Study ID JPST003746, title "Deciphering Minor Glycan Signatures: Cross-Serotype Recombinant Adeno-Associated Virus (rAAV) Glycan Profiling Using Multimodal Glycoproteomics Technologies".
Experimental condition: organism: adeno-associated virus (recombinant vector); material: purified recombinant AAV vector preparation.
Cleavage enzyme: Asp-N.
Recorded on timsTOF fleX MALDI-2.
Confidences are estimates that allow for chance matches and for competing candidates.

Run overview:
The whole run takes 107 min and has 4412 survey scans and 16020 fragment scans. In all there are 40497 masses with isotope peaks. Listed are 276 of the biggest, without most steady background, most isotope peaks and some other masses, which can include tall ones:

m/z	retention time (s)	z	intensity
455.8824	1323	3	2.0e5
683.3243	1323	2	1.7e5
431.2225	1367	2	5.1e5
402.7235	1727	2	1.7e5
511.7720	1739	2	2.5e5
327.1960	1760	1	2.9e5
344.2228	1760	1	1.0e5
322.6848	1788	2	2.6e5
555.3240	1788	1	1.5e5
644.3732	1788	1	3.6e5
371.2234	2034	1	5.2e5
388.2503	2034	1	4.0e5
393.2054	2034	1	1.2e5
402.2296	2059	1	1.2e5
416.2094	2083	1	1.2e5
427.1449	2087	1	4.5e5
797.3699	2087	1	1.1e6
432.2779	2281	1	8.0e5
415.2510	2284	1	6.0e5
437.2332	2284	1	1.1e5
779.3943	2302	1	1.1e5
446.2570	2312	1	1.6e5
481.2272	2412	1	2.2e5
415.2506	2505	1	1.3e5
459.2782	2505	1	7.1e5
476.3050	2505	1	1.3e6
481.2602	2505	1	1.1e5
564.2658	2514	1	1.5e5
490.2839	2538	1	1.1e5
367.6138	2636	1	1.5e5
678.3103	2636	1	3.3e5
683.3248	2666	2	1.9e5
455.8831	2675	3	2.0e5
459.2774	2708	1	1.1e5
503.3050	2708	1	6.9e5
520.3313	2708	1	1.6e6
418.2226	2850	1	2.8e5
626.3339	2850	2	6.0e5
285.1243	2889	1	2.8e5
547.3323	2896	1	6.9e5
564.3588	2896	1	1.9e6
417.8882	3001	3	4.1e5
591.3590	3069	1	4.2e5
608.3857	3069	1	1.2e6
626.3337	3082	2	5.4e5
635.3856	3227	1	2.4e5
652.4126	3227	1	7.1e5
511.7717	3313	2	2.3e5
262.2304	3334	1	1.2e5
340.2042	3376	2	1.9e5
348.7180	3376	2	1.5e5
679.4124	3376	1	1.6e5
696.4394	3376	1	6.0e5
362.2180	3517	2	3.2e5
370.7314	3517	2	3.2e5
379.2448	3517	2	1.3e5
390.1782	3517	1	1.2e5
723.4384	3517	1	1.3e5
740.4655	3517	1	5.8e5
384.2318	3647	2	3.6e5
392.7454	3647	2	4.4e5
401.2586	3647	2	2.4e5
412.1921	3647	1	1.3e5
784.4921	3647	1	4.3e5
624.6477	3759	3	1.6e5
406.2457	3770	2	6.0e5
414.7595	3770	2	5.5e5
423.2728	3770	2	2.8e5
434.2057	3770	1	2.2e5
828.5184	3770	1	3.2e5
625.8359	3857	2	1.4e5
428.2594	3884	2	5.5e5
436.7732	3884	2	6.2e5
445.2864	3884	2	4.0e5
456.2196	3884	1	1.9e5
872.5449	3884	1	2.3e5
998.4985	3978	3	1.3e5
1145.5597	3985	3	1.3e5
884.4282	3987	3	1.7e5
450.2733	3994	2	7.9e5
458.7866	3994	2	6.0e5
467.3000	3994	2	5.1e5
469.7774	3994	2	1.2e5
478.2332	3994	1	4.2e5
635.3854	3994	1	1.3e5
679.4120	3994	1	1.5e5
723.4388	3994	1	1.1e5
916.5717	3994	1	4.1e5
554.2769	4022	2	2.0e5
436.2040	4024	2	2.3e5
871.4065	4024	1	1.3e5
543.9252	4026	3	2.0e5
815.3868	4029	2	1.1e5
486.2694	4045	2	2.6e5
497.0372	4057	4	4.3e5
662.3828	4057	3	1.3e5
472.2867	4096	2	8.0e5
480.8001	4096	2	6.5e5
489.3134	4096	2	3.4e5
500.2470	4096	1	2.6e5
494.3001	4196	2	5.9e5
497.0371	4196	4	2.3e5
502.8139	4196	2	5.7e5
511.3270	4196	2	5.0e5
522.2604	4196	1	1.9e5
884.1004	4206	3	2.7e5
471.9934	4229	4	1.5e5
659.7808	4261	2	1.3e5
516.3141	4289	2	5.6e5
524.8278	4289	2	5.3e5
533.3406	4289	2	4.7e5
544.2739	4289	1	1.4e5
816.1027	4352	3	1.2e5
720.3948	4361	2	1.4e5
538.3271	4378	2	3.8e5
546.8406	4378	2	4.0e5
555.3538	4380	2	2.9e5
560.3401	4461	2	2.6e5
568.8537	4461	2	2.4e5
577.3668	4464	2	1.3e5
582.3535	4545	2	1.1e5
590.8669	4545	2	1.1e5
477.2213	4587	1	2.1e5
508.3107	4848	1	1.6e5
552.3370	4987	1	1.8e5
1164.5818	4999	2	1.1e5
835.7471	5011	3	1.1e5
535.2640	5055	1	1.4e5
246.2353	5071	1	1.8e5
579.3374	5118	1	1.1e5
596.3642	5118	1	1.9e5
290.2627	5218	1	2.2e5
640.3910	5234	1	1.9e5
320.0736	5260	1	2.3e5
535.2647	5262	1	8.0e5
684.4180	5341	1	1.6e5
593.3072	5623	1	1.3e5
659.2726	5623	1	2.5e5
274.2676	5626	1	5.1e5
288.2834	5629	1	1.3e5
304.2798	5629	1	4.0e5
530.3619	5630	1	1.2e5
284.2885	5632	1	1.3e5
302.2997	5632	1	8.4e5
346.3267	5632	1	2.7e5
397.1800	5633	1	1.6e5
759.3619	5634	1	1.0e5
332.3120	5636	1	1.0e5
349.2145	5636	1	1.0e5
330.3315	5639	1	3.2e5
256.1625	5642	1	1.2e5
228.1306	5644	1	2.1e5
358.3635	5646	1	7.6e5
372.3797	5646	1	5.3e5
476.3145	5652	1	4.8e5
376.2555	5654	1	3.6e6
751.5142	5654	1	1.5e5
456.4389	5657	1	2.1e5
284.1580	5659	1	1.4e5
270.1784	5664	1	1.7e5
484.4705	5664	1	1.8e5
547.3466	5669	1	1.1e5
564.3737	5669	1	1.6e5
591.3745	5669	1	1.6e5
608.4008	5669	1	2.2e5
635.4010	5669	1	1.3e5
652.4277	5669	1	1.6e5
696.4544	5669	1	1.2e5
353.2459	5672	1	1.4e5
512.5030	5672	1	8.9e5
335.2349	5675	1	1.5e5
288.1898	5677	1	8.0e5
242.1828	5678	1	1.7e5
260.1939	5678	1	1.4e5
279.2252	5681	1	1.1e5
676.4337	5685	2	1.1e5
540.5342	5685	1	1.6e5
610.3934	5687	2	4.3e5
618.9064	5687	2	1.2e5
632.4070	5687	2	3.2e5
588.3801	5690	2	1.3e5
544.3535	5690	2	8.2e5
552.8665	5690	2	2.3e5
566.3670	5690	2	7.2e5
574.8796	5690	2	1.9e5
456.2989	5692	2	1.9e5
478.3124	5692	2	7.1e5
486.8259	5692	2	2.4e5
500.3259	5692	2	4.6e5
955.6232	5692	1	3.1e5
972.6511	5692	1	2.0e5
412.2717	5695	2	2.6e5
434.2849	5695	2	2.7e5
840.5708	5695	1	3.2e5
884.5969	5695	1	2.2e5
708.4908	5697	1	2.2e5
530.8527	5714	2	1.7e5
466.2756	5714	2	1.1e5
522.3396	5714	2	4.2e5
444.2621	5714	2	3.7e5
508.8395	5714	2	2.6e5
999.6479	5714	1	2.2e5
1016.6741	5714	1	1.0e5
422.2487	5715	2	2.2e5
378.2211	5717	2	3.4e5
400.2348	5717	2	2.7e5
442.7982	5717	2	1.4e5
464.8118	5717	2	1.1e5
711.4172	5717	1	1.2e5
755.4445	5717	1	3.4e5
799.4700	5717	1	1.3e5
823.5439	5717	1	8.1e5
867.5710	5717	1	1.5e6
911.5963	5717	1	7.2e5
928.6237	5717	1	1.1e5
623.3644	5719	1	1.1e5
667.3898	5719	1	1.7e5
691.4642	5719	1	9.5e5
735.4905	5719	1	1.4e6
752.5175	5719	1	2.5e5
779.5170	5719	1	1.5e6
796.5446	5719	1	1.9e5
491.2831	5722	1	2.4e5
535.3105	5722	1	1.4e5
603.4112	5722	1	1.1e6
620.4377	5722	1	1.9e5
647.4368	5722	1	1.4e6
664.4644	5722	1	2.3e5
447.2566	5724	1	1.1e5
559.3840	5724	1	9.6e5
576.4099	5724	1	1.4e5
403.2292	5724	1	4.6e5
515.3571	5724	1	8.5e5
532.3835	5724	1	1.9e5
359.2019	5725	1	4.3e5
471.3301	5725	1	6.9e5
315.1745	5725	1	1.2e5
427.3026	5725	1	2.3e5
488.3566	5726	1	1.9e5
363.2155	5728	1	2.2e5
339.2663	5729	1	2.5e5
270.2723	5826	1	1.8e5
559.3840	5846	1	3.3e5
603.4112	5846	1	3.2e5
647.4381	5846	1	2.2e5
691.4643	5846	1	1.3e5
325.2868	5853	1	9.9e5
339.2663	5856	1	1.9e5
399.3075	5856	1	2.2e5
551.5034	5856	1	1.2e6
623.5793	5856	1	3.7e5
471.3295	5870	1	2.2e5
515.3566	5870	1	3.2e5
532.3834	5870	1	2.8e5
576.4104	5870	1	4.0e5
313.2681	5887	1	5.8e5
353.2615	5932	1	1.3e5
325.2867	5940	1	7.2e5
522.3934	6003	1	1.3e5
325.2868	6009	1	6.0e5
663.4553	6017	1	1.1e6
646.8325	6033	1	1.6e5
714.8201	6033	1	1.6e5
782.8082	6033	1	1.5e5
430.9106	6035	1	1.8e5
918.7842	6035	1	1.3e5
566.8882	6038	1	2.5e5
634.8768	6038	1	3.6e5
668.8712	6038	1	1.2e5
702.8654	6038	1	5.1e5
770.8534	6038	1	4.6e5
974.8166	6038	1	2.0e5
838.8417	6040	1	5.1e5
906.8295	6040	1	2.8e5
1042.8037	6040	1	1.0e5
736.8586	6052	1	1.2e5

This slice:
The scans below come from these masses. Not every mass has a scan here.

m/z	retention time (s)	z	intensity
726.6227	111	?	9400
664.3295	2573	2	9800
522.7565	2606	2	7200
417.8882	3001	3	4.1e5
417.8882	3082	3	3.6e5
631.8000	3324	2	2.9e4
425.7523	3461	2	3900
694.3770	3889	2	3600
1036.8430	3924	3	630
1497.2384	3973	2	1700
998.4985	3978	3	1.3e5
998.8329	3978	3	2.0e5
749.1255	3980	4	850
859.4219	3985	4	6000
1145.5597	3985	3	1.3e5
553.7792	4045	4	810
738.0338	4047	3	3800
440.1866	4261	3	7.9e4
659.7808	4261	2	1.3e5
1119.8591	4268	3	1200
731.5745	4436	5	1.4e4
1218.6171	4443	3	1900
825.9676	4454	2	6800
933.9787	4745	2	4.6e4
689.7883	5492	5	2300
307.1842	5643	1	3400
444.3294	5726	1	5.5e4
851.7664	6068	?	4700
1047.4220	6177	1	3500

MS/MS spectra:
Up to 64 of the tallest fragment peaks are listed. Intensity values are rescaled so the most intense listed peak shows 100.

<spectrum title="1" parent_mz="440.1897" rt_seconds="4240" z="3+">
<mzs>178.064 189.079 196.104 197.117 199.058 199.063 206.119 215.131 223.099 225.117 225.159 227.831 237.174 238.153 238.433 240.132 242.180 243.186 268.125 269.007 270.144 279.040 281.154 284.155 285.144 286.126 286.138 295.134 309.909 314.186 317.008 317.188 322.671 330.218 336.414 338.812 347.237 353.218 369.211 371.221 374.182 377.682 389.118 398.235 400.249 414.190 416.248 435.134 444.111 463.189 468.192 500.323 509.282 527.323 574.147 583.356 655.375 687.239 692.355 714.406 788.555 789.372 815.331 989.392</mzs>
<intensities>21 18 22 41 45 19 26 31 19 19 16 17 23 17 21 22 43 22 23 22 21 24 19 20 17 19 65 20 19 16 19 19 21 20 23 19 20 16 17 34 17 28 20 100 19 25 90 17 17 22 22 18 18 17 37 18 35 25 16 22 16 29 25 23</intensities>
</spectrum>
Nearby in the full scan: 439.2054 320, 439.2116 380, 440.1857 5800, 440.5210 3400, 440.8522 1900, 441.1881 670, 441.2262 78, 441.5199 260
Interpreted peaks: 317.008 y2 +C[+45.9877]C[+45.9877] | 574.147 y4 +KE | 687.239 y5 +L | 815.331 y6 +K | 989.392 y8 +SS
Best candidate: DTISSKLKEC[+45.9877]C[+45.9877] - highly likely

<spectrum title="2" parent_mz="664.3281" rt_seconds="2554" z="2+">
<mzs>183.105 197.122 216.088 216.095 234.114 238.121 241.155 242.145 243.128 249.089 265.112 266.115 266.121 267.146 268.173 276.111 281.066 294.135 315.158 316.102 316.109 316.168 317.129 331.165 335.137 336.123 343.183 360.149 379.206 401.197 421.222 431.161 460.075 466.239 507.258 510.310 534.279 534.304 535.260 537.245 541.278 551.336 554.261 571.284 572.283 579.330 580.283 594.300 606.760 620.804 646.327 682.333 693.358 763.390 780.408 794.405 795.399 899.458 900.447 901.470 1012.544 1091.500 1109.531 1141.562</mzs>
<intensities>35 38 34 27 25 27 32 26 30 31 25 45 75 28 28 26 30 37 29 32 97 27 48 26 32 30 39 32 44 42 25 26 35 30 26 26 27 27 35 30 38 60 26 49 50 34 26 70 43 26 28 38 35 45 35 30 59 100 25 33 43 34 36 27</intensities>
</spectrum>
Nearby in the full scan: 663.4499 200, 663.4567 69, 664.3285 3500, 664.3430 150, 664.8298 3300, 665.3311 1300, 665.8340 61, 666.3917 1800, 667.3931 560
Interpreted peaks: 571.284 y5 | 899.458 y8 +SQI | 1012.544 y9 +I | 1141.562 y10 +E | 316.109 b3 +DAE | 1109.531 b10 | 554.261 y5-NH3 | 794.405 y7-H2O | 795.399 y7-NH3 | 1091.500 b10-H2O | 379.206 int. QIH | 466.239 int. SQIH
Best candidate: DAEISQIHQSVT - highly likely

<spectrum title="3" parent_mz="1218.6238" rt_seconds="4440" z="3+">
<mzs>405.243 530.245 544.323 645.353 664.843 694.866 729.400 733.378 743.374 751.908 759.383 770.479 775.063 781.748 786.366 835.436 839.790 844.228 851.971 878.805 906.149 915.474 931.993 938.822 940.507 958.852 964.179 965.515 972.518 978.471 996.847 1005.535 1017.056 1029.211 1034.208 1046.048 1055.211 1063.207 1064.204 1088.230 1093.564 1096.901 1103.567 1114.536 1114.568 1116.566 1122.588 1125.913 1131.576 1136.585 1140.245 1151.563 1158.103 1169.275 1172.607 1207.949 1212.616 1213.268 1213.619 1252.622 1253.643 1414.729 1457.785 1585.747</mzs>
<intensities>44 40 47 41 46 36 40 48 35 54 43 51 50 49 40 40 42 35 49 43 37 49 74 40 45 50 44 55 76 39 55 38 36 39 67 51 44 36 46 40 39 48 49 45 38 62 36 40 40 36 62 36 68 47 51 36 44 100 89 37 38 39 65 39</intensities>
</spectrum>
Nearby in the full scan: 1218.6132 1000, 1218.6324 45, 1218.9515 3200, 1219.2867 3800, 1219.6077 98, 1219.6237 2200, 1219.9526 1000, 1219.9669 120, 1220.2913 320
Interpreted peaks: 1585.747 y29^2+ | 694.866 b12^2+ | 931.993 b16^2+ | 1046.048 b18^2+ +NN | 1114.568 b19^2+ +H | 1252.622 b21^2+ +LY | 1212.616 prec-H2O^3+
Best candidate: DRVITTSTRTWALPTYNNHLYKQISSASTGASN - about even

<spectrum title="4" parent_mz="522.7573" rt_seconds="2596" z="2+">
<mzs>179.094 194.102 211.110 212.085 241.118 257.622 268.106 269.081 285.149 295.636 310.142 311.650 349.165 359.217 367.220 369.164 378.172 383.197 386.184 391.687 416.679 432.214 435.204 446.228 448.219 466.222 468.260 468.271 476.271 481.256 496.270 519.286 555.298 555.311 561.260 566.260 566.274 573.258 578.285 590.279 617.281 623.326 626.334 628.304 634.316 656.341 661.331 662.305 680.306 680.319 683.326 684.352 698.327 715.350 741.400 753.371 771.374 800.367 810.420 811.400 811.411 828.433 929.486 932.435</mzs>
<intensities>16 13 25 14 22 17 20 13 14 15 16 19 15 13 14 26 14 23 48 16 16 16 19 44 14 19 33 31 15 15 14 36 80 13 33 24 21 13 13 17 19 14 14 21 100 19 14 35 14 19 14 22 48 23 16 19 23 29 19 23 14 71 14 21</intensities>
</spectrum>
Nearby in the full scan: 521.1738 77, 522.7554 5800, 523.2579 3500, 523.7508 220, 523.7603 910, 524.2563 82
Interpreted peaks: 561.260 y5 | 662.305 y6 +T | 929.486 y9 +PVA | 383.197 b4 | 715.350 y7-H2O | 466.222 b5-H2O
Best candidate: DPVATSMPVQ - highly likely

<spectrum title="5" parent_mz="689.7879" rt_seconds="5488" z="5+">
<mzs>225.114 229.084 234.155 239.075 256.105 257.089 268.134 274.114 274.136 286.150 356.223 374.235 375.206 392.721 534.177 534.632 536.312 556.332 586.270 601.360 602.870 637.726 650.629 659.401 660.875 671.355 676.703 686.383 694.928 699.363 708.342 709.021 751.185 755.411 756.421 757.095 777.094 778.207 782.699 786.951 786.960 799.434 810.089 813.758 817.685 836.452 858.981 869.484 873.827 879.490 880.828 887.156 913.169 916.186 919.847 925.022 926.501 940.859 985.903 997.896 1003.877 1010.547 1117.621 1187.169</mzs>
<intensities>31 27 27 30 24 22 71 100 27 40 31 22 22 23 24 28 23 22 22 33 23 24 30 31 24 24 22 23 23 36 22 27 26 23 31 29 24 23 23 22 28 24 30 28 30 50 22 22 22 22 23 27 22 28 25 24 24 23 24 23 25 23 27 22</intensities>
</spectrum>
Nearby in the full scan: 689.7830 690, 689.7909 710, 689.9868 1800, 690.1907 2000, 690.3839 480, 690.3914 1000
Interpreted peaks: 374.235 y3 +QVK | 601.360 y5 +NI | 916.186 y22^3+ | 586.270 b4 | 699.363 b5 +L | 926.501 b7 +IN | 274.114 a2 | 686.383 prec-NH3^5+
Best candidate: DWQRLINNNWGFRPKRLNFKLFNIQVK - about even

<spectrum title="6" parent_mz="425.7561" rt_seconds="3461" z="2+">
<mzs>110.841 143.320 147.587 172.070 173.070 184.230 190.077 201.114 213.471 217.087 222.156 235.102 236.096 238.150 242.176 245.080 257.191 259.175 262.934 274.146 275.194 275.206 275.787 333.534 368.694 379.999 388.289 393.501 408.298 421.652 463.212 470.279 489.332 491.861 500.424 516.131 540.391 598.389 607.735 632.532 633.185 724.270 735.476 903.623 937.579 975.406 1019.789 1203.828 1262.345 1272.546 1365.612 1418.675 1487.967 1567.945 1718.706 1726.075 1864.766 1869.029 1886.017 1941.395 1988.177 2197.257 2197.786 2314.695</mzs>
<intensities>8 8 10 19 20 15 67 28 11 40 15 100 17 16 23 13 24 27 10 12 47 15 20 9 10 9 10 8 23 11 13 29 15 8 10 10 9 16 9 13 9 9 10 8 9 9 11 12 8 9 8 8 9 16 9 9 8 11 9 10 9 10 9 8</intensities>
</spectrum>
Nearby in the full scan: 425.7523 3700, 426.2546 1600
Interpreted peaks: 275.206 y2 +KK | 388.289 y3 +L | 489.332 y4 +T | 735.476 y6 +FV | 463.212 b4 | 235.102 a2
Best candidate: DFVTLKK - more likely than not; else DFVTIKK - less likely

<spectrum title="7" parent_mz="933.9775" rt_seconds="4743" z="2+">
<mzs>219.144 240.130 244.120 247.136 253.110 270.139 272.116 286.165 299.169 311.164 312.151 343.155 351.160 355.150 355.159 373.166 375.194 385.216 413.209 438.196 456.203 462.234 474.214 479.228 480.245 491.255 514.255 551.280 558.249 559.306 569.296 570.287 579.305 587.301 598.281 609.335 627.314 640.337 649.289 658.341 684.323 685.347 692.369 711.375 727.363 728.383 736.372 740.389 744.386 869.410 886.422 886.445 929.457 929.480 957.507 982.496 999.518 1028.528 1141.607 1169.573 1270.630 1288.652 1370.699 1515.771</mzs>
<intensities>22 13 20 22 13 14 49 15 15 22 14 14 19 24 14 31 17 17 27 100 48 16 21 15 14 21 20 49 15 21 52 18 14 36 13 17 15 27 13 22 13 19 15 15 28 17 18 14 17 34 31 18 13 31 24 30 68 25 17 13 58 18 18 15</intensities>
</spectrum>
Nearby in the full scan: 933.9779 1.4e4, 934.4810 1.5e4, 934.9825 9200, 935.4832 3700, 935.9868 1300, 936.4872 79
Interpreted peaks: 480.245 y4 | 579.305 y5 +V | 373.166 b4 | 474.214 b5 +T | 587.301 b6 +I | 658.341 b7 +A | 886.422 b9 +NN | 999.518 b10 +L | 1288.652 b13 +TST | 1515.771 b15 +VQ | 462.234 y4-H2O | 355.159 b4-H2O | 456.203 b5-H2O | 569.296 b6-H2O | 640.337 b7-H2O | 869.410 b9-NH3 | 982.496 b10-NH3 | 1169.573 b12-H2O | 1270.630 b13-H2O | 1370.699 b14-NH3 | 559.306 a6 | 299.169 int. IAN
Best candidate: DGVTTIANNLTSTVQVFS - almost certain

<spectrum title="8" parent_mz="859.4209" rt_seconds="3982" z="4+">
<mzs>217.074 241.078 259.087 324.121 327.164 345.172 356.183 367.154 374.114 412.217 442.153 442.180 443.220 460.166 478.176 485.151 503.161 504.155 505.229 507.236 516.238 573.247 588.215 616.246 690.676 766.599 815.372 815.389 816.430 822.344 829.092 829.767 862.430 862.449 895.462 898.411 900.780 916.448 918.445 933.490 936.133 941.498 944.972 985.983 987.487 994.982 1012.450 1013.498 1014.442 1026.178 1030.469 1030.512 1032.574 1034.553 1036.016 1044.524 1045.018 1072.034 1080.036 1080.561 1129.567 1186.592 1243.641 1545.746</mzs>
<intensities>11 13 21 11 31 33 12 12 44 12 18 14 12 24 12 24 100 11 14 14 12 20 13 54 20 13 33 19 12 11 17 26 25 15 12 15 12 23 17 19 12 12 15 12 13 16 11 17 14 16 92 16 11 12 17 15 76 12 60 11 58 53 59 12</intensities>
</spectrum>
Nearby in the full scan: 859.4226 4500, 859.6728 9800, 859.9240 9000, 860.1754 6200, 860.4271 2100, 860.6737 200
Interpreted peaks: 345.172 y4 | 822.344 y9 | 374.114 b3 +DEE | 503.161 b4 +E | 616.246 b5 +I | 815.372 b7 +KA | 1030.469 b9 +TN | 994.982 b18^2+ | 1044.524 b19^2+ +V | 1080.036 b20^2+ +A | 1129.567 b21^2+ +V | 1186.592 b22^2+ +N | 829.092 b23^3+ +L | 900.780 b25^3+ +QS | 1545.746 b29^2+ | 327.164 y4-H2O | 485.151 b4-H2O | 898.411 b8-H2O | 1012.450 b9-H2O | 985.983 b18-H2O^2+ | 1036.016 b19-NH3^2+ | 412.217 int. TNPV
Best candidate: DEEEIKATNPVATERFGTVAVNLQSSSTDPATG - highly likely

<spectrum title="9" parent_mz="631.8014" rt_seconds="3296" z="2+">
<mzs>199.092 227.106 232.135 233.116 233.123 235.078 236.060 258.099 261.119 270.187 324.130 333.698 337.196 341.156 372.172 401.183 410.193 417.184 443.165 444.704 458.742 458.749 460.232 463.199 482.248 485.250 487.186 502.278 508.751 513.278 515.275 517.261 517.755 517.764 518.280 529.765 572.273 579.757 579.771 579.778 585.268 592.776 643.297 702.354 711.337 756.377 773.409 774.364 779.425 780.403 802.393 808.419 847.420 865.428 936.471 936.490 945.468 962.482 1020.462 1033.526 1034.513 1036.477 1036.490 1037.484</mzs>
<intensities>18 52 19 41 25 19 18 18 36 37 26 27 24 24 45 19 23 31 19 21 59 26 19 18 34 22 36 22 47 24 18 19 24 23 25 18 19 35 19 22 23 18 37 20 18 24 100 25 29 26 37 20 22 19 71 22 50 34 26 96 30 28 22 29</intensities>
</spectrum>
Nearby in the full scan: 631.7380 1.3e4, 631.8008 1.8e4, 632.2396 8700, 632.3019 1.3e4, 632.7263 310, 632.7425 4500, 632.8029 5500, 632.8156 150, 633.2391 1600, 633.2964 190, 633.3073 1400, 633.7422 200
Interpreted peaks: 341.156 y3 +NHA | 773.409 y6 +LRY | 936.471 y7 +Y | 1033.526 y8 +P | 517.261 y8^2+ | 1036.490 b8 | 324.130 y3-NH3 | 643.297 y5-NH3 | 756.377 y6-NH3 | 460.232 y7-NH3^2+ | 508.751 y8-NH3^2+ | 585.268 b5-H2O | 517.764 y8^2+ isotope
Best candidate: DNPYLRYNHA - almost certain

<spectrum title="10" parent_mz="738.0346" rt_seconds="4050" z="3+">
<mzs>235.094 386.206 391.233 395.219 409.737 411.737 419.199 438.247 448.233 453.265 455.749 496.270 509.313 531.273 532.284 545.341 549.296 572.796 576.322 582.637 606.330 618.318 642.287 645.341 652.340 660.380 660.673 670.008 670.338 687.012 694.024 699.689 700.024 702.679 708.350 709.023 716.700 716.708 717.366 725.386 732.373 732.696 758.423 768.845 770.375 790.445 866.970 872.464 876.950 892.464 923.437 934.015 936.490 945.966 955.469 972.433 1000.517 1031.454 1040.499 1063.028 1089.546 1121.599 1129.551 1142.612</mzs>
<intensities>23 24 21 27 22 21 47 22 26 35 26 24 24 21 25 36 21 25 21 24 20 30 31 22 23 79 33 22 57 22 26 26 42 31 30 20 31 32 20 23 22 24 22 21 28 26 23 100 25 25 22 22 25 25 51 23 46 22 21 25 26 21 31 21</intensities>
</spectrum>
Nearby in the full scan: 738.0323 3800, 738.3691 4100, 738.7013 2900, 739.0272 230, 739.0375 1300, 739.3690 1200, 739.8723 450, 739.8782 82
Interpreted peaks: 645.341 y6 | 758.423 y7 +L | 872.464 y8 +N | 1000.517 y9 +Q | 1129.551 y10 +E | 699.689 y17^3+ | 419.199 b3 +DFR | 532.284 b4 +I | 660.380 b5 +K | 936.490 b7 +FE | 1040.499 y17-NH3^2+ | 395.219 b6-H2O^2+ | 945.966 b15-H2O^2+ | 716.700 prec-CH4SO^3+ | 700.024 y17^3+ isotope
Best candidate: DFRIKFEM(ox)EQNLRQGVDA - almost certain

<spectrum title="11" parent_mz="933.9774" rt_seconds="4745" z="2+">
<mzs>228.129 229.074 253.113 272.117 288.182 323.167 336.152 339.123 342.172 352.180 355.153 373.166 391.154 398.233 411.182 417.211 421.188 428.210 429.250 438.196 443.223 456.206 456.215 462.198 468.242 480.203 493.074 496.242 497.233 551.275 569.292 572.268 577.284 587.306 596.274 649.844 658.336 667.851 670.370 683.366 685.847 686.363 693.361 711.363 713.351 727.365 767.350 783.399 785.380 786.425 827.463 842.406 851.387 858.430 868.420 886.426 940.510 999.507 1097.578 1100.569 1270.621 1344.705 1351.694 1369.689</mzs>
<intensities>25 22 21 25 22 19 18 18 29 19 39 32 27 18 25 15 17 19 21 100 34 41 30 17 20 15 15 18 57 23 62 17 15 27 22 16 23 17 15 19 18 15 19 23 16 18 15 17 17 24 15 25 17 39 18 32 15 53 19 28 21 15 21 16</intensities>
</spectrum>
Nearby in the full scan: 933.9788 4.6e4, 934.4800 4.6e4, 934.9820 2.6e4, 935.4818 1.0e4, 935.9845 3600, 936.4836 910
Same precursor as scan 7 and at about the same time. Shared peaks include that scan's b4, b6, b7, b9 and b10.
Interpreted peaks: 352.180 y3 +VFS | 373.166 b4 | 587.306 b6 +TI | 658.336 b7 +A | 886.426 b9 +NN | 999.507 b10 +L | 1100.569 b11 +T | 456.206 b5-H2O | 569.292 b6-H2O | 868.420 b9-H2O | 1270.621 b13-H2O | 1369.689 b14-H2O | 858.430 a9 | 443.223 int. NNLT
Best candidate: DGVTTIANNLTSTVQVFS - highly likely

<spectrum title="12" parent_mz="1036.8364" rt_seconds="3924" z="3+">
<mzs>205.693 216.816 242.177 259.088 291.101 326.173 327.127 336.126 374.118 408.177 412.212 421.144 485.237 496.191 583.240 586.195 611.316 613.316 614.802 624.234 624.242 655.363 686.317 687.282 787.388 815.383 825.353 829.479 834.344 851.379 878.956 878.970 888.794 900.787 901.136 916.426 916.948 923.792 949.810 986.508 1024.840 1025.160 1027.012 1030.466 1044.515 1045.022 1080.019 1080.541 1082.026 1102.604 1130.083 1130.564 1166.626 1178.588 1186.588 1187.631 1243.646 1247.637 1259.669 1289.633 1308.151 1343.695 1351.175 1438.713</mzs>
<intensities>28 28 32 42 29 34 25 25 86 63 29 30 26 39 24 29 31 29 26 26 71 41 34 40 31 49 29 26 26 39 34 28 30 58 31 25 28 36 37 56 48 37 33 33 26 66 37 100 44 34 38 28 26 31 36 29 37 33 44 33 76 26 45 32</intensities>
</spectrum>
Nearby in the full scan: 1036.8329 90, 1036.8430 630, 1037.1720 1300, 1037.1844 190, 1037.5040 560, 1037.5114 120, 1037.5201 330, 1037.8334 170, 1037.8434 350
Against scan 8, this peptide measures about 326.17 Da lighter. Recurring here: that scan's b3, b7, b9, b19^2+, b20^2+ and b22^2+.
Interpreted peaks: 496.191 y5 | 624.242 y6 +Q | 851.379 y8 +NL | 374.118 b3 +DEE | 815.383 b7 | 916.426 b8 +T | 1030.466 b9 +N | 1044.515 b19^2+ | 1080.019 b20^2+ +A | 1186.588 b22^2+ +VN | 834.344 y8-NH3
Best candidate: DEEEIKATNPVATERFGTVAVNLQSSSTD - highly likely

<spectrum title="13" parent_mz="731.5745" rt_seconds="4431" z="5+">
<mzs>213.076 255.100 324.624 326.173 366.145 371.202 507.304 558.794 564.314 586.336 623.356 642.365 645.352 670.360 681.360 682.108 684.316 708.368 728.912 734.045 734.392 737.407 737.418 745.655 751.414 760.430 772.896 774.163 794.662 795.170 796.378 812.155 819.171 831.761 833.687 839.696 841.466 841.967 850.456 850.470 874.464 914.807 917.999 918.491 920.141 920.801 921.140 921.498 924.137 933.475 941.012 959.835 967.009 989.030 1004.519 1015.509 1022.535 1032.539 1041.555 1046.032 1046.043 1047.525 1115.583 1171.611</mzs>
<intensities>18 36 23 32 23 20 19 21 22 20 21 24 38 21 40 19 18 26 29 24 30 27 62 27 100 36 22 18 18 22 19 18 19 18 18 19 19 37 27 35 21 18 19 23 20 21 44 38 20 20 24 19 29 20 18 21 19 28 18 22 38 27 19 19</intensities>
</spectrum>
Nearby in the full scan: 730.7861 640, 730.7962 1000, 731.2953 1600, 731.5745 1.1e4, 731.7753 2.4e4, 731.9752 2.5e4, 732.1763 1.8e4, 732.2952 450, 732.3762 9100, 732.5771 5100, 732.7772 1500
Interpreted peaks: 371.202 b3 +DRV | 874.464 b8 | 751.414 b13^2+ | 850.456 b15^2+ +PT | 989.030 b17^2+ +YN | 1046.032 b18^2+ +N | 920.801 b23^3+ | 841.466 b15-H2O^2+ | 841.967 b15-H2O^2+ isotope | 921.140 b23^3+ isotope
Best candidate: DRVITTSTRTWALPTYNNHLYKQISSASTGASN - about even

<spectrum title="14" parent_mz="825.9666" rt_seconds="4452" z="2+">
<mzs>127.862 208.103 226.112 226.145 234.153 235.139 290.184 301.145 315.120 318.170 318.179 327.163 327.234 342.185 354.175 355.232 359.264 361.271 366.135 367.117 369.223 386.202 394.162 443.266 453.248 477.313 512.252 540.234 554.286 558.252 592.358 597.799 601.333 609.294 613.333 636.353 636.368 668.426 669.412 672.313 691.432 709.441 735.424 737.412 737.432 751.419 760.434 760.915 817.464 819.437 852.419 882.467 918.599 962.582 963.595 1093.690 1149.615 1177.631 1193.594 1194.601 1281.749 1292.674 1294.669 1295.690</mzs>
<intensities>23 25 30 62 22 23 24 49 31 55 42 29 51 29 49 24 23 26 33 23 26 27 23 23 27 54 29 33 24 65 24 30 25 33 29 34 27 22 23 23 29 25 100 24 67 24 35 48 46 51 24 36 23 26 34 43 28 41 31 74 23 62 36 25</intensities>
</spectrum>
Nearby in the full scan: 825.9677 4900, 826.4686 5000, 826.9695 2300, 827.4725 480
Interpreted peaks: 1093.690 y9 | 558.252 b5 | 882.467 b8 +VPK | 354.175 y3-H2O | 540.234 b5-H2O | 817.464 prec-NH3^2+
Best candidate: DSQLNVPKKLRPQQ - about even

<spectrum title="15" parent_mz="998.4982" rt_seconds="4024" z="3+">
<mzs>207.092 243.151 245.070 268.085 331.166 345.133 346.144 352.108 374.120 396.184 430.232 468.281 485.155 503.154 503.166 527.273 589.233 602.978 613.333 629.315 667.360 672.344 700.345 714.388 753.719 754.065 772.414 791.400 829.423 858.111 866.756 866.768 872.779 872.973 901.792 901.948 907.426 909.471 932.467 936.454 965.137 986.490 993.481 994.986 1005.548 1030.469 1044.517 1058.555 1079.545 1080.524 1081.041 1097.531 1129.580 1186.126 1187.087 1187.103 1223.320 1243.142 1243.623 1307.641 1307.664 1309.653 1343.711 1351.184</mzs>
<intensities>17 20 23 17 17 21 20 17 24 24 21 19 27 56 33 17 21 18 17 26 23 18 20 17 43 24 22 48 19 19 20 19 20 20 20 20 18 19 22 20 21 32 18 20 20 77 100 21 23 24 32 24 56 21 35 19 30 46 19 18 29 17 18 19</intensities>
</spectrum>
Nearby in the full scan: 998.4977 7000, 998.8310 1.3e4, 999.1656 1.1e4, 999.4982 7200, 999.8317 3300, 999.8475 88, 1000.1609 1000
Relative to scan 12, this peptide measures about 115.01 Da lighter. Recurring here: scan 12's b3, b9 and b19^2+.
Interpreted peaks: 374.120 b3 +DEE | 503.166 b4 +E | 1030.469 b9 | 994.986 b18^2+ | 1044.517 b19^2+ +V | 1129.580 b21^2+ +AV | 1243.142 b23^2+ +NL | 1081.041 y21-H2O^2+ | 485.155 b4-H2O | 907.426 b16-NH3^2+
Best candidate: DEEEIKATNPVATERFGTVAVNLQSSST - highly likely

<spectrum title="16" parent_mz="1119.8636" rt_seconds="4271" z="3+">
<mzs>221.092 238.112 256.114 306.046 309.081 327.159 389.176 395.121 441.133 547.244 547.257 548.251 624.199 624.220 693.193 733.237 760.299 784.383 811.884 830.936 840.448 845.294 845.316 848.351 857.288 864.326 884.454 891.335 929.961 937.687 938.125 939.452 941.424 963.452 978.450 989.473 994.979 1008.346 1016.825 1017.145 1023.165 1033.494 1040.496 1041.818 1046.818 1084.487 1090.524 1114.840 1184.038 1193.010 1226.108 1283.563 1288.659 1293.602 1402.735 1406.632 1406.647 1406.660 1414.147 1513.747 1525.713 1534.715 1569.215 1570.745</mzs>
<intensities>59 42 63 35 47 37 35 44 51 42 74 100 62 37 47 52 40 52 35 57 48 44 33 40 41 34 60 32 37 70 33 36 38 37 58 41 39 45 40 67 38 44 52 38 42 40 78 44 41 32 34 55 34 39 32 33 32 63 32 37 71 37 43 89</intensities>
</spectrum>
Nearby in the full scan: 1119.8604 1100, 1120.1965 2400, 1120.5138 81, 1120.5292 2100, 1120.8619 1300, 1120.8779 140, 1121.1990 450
Interpreted peaks: 221.092 y2 +MA | 547.257 y6 | 1226.108 y23^2+ | 1569.215 b29^2+ | 441.133 b4-NH3 | 1184.038 b21-NH3^2+
Best candidate: DNNNSNFTWTGASKYNLNGRESIINPGTAMA - about even

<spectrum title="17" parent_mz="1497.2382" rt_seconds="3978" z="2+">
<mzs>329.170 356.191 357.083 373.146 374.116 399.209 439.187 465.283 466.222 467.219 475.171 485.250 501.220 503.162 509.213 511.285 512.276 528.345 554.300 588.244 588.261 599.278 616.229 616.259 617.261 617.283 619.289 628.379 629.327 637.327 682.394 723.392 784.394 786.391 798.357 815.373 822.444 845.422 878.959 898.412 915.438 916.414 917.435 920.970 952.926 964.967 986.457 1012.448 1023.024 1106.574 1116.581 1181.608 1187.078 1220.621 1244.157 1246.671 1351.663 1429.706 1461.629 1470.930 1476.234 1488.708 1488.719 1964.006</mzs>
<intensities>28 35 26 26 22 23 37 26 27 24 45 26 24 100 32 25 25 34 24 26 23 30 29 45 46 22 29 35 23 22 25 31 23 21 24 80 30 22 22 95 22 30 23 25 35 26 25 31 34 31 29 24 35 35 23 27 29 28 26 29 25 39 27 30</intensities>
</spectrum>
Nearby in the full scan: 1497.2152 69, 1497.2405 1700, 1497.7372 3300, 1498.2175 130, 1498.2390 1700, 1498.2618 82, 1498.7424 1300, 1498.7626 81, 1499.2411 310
Against scan 12, the neutral mass is about 115.03 Da lighter. Shared peaks include that scan's b3, b7 and b8. Shifted by that mass: that scan's y6 to 509.213 (y5 here).
Interpreted peaks: 509.213 y5 | 1106.574 y11 | 1964.006 y19 | 374.116 b3 +DEE | 503.162 b4 +E | 815.373 b7 +IKA | 916.414 b8 +T | 1116.581 y22-H2O^2+ | 798.357 b7-NH3 | 898.412 b8-H2O | 1012.448 b9-H2O | 986.457 b18-NH3^2+ | 1488.719 prec-NH3^2+ | 356.191 int. NLQ | 501.220 int. EEEI
Best candidate: DEEEIKATNPVATERFGTVAVNLQSSST - highly likely

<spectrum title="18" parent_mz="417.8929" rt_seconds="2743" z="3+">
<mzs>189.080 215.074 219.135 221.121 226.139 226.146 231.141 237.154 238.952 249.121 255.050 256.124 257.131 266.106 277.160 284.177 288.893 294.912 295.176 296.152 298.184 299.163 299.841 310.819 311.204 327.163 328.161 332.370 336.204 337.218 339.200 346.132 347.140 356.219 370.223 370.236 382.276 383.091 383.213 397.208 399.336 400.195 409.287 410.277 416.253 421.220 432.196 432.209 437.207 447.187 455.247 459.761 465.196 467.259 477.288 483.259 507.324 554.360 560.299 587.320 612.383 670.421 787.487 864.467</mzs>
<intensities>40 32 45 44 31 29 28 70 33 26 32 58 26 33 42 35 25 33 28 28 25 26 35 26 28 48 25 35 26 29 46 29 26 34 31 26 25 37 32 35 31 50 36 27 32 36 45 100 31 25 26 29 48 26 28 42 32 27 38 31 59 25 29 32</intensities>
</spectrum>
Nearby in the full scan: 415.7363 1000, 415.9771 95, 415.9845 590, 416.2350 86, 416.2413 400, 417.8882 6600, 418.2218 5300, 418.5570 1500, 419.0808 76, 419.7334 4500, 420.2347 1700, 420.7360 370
Interpreted peaks: 432.209 y5 | 560.299 y6 +K | 465.196 b4 | 447.187 b4-H2O
Best candidate: DTFTKVKPSAAS - about even

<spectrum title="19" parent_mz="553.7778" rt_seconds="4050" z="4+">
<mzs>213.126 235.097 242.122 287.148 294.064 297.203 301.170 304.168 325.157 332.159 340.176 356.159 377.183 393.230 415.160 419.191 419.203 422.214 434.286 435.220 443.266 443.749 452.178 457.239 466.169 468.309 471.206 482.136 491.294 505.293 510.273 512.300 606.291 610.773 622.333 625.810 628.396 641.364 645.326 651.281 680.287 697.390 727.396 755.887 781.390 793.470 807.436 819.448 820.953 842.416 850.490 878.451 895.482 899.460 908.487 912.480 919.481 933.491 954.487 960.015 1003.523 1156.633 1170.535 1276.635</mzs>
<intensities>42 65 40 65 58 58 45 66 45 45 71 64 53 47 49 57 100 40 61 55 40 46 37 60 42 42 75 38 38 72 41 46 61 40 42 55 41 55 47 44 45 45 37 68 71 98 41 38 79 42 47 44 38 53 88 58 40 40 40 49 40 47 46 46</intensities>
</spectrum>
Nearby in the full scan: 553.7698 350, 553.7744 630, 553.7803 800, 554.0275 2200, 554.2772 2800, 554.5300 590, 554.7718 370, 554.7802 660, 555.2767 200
Interpreted peaks: 645.326 y6 | 419.203 b3 +DFR | 807.436 b6 +IKF | 919.481 b7-NH3 | 1276.635 b10-CH4SO
Best candidate: DFRIKFEM(ox)EQNLRQGVDA - about even

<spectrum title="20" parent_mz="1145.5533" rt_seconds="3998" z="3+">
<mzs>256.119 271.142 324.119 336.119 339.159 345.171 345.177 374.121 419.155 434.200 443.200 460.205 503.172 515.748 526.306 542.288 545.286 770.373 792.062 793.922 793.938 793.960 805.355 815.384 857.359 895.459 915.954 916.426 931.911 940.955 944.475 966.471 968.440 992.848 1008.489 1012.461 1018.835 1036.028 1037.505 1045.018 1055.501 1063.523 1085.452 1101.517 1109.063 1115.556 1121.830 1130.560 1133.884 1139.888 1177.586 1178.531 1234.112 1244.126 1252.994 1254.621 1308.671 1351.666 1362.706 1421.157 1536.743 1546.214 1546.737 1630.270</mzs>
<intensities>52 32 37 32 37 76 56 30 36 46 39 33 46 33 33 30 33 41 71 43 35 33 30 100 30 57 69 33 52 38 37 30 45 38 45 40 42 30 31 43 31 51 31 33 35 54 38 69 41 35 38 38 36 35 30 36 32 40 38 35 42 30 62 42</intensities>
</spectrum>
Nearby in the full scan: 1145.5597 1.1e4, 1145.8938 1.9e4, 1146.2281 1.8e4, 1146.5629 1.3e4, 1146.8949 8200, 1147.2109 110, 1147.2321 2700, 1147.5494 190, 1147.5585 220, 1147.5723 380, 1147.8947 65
The same neutral mass as scan 8, in a different charge state and at about the same time. Shared peaks include that scan's b3, b4, b7 and y4.
Interpreted peaks: 345.177 y4 | 460.205 y5 +D | 374.121 b3 +DEE | 503.172 b4 +E | 815.384 b7 +IKA | 916.426 b8 +T | 515.748 b9^2+ +N | 915.954 b16^2+ | 944.475 b17^2+ +G | 1012.461 b9-H2O | 1036.028 b19-NH3^2+ | 1177.586 b22-H2O^2+ | 1234.112 b23-H2O^2+ | 1536.743 b29-H2O^2+ | 1139.888 prec-NH3^3+
Best candidate: DEEEIKATNPVATERFGTVAVNLQSSSTDPATG - about even

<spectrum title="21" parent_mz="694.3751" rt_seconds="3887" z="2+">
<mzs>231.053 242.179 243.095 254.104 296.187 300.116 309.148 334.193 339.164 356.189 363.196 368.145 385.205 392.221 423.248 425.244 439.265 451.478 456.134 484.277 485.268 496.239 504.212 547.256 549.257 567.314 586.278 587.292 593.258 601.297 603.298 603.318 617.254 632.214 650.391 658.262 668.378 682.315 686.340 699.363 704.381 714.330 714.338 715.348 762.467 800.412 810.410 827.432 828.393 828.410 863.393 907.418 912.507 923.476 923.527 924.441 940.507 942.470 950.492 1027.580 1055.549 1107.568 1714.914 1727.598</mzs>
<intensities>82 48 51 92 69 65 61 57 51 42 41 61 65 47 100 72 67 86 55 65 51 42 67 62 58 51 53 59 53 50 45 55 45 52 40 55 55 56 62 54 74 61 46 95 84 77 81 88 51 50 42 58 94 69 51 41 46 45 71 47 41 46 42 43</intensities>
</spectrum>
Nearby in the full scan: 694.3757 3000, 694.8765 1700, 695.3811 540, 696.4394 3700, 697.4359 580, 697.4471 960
Interpreted peaks: 334.193 y3 +LTT | 586.278 b5 | 714.338 b6 +Q | 827.432 b7 +I | 940.507 b8 +L | 1027.580 y9-NH3 | 810.410 b7-NH3 | 923.476 b8-NH3 | 686.340 a6 | 912.507 a8
Best candidate: DDLKNQILNLTT - highly likely

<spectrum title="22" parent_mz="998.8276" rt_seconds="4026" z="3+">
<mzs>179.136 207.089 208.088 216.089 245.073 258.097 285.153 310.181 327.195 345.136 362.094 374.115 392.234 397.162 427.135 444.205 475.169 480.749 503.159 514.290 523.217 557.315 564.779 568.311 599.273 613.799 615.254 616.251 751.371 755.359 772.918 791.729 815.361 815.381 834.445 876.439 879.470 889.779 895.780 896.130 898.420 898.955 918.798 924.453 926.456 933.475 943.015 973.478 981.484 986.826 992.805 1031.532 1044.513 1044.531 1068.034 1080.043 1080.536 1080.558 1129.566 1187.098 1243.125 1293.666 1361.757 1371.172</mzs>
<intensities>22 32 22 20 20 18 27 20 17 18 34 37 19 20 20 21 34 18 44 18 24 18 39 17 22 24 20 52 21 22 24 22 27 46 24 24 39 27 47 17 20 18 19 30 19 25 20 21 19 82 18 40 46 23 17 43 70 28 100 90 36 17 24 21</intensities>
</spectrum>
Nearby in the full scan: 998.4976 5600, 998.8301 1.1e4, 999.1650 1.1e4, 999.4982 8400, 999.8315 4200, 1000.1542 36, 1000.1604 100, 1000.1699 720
Interpreted peaks: 245.073 b2 +DE | 374.115 b3 +E | 503.159 b4 +E | 616.251 b5 +I | 815.381 b7 +KA | 613.799 b11^2+ | 1044.513 b19^2+ | 1080.043 b20^2+ +A | 1129.566 b21^2+ +V | 1243.125 b23^2+ +NL | 898.420 b8-H2O | 755.359 b14-H2O^2+ | 475.169 a4 | 992.805 prec-NH3^3+ | 285.153 int. AVN | 1080.536 b20^2+ isotope
Best candidate: DEEEIKATNPVATERFGTVAVNLQSSST picked at isotope +1 - more likely than not; else DEEEIKATNPVATERFGTVAVNLQ(deam)SSST - less likely

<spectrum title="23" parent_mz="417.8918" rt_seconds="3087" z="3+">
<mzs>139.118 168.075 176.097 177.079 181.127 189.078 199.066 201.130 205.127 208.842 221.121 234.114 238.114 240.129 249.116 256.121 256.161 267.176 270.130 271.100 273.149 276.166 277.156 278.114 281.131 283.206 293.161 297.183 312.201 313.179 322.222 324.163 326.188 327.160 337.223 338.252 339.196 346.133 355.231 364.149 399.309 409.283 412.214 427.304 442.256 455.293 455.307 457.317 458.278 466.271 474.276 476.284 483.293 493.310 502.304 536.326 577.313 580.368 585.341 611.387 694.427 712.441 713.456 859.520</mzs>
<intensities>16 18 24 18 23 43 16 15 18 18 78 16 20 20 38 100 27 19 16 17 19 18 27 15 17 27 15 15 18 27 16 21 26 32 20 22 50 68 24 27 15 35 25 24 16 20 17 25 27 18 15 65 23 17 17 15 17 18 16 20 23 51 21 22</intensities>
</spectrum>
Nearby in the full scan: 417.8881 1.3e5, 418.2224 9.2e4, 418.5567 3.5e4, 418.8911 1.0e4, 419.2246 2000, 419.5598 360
Interpreted peaks: none made
Best candidate: none found

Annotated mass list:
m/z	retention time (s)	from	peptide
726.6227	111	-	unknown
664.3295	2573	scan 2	DAEISQIHQSVT
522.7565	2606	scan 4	DPVATSMPVQ
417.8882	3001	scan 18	DTFTKVKPSAAS (uncertain)
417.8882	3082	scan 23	unknown
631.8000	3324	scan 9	DNPYLRYNHA
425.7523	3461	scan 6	DFVTLKK (I or L uncertain)
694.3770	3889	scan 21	DDLKNQILNLTT
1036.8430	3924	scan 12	DEEEIKATNPVATERFGTVAVNLQSSSTD
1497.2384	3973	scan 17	DEEEIKATNPVATERFGTVAVNLQSSST
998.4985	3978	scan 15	DEEEIKATNPVATERFGTVAVNLQSSST
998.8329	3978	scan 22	DEEEIKATNPVATERFGTVAVNLQSSST picked at isotope +1 (uncertain)
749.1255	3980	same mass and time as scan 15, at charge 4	DEEEIKATNPVATERFGTVAVNLQSSST
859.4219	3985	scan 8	DEEEIKATNPVATERFGTVAVNLQSSSTDPATG
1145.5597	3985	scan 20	DEEEIKATNPVATERFGTVAVNLQSSSTDPATG (uncertain)
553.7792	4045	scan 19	DFRIKFEM(ox)EQNLRQGVDA (uncertain)
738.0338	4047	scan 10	DFRIKFEM(ox)EQNLRQGVDA
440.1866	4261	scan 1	DTISSKLKEC[+45.9877]C[+45.9877]
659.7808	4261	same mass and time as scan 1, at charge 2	DTISSKLKEC[+45.9877]C[+45.9877]
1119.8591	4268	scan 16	DNNNSNFTWTGASKYNLNGRESIINPGTAMA (uncertain)
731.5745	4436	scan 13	DRVITTSTRTWALPTYNNHLYKQISSASTGASN (uncertain)
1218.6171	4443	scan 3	DRVITTSTRTWALPTYNNHLYKQISSASTGASN (uncertain)
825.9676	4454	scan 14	DSQLNVPKKLRPQQ (uncertain)
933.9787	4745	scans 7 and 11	DGVTTIANNLTSTVQVFS
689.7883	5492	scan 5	DWQRLINNNWGFRPKRLNFKLFNIQVK (uncertain)
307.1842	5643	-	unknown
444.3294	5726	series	probably a PEG-type polymer or detergent, one of a series with steps of C2H4O
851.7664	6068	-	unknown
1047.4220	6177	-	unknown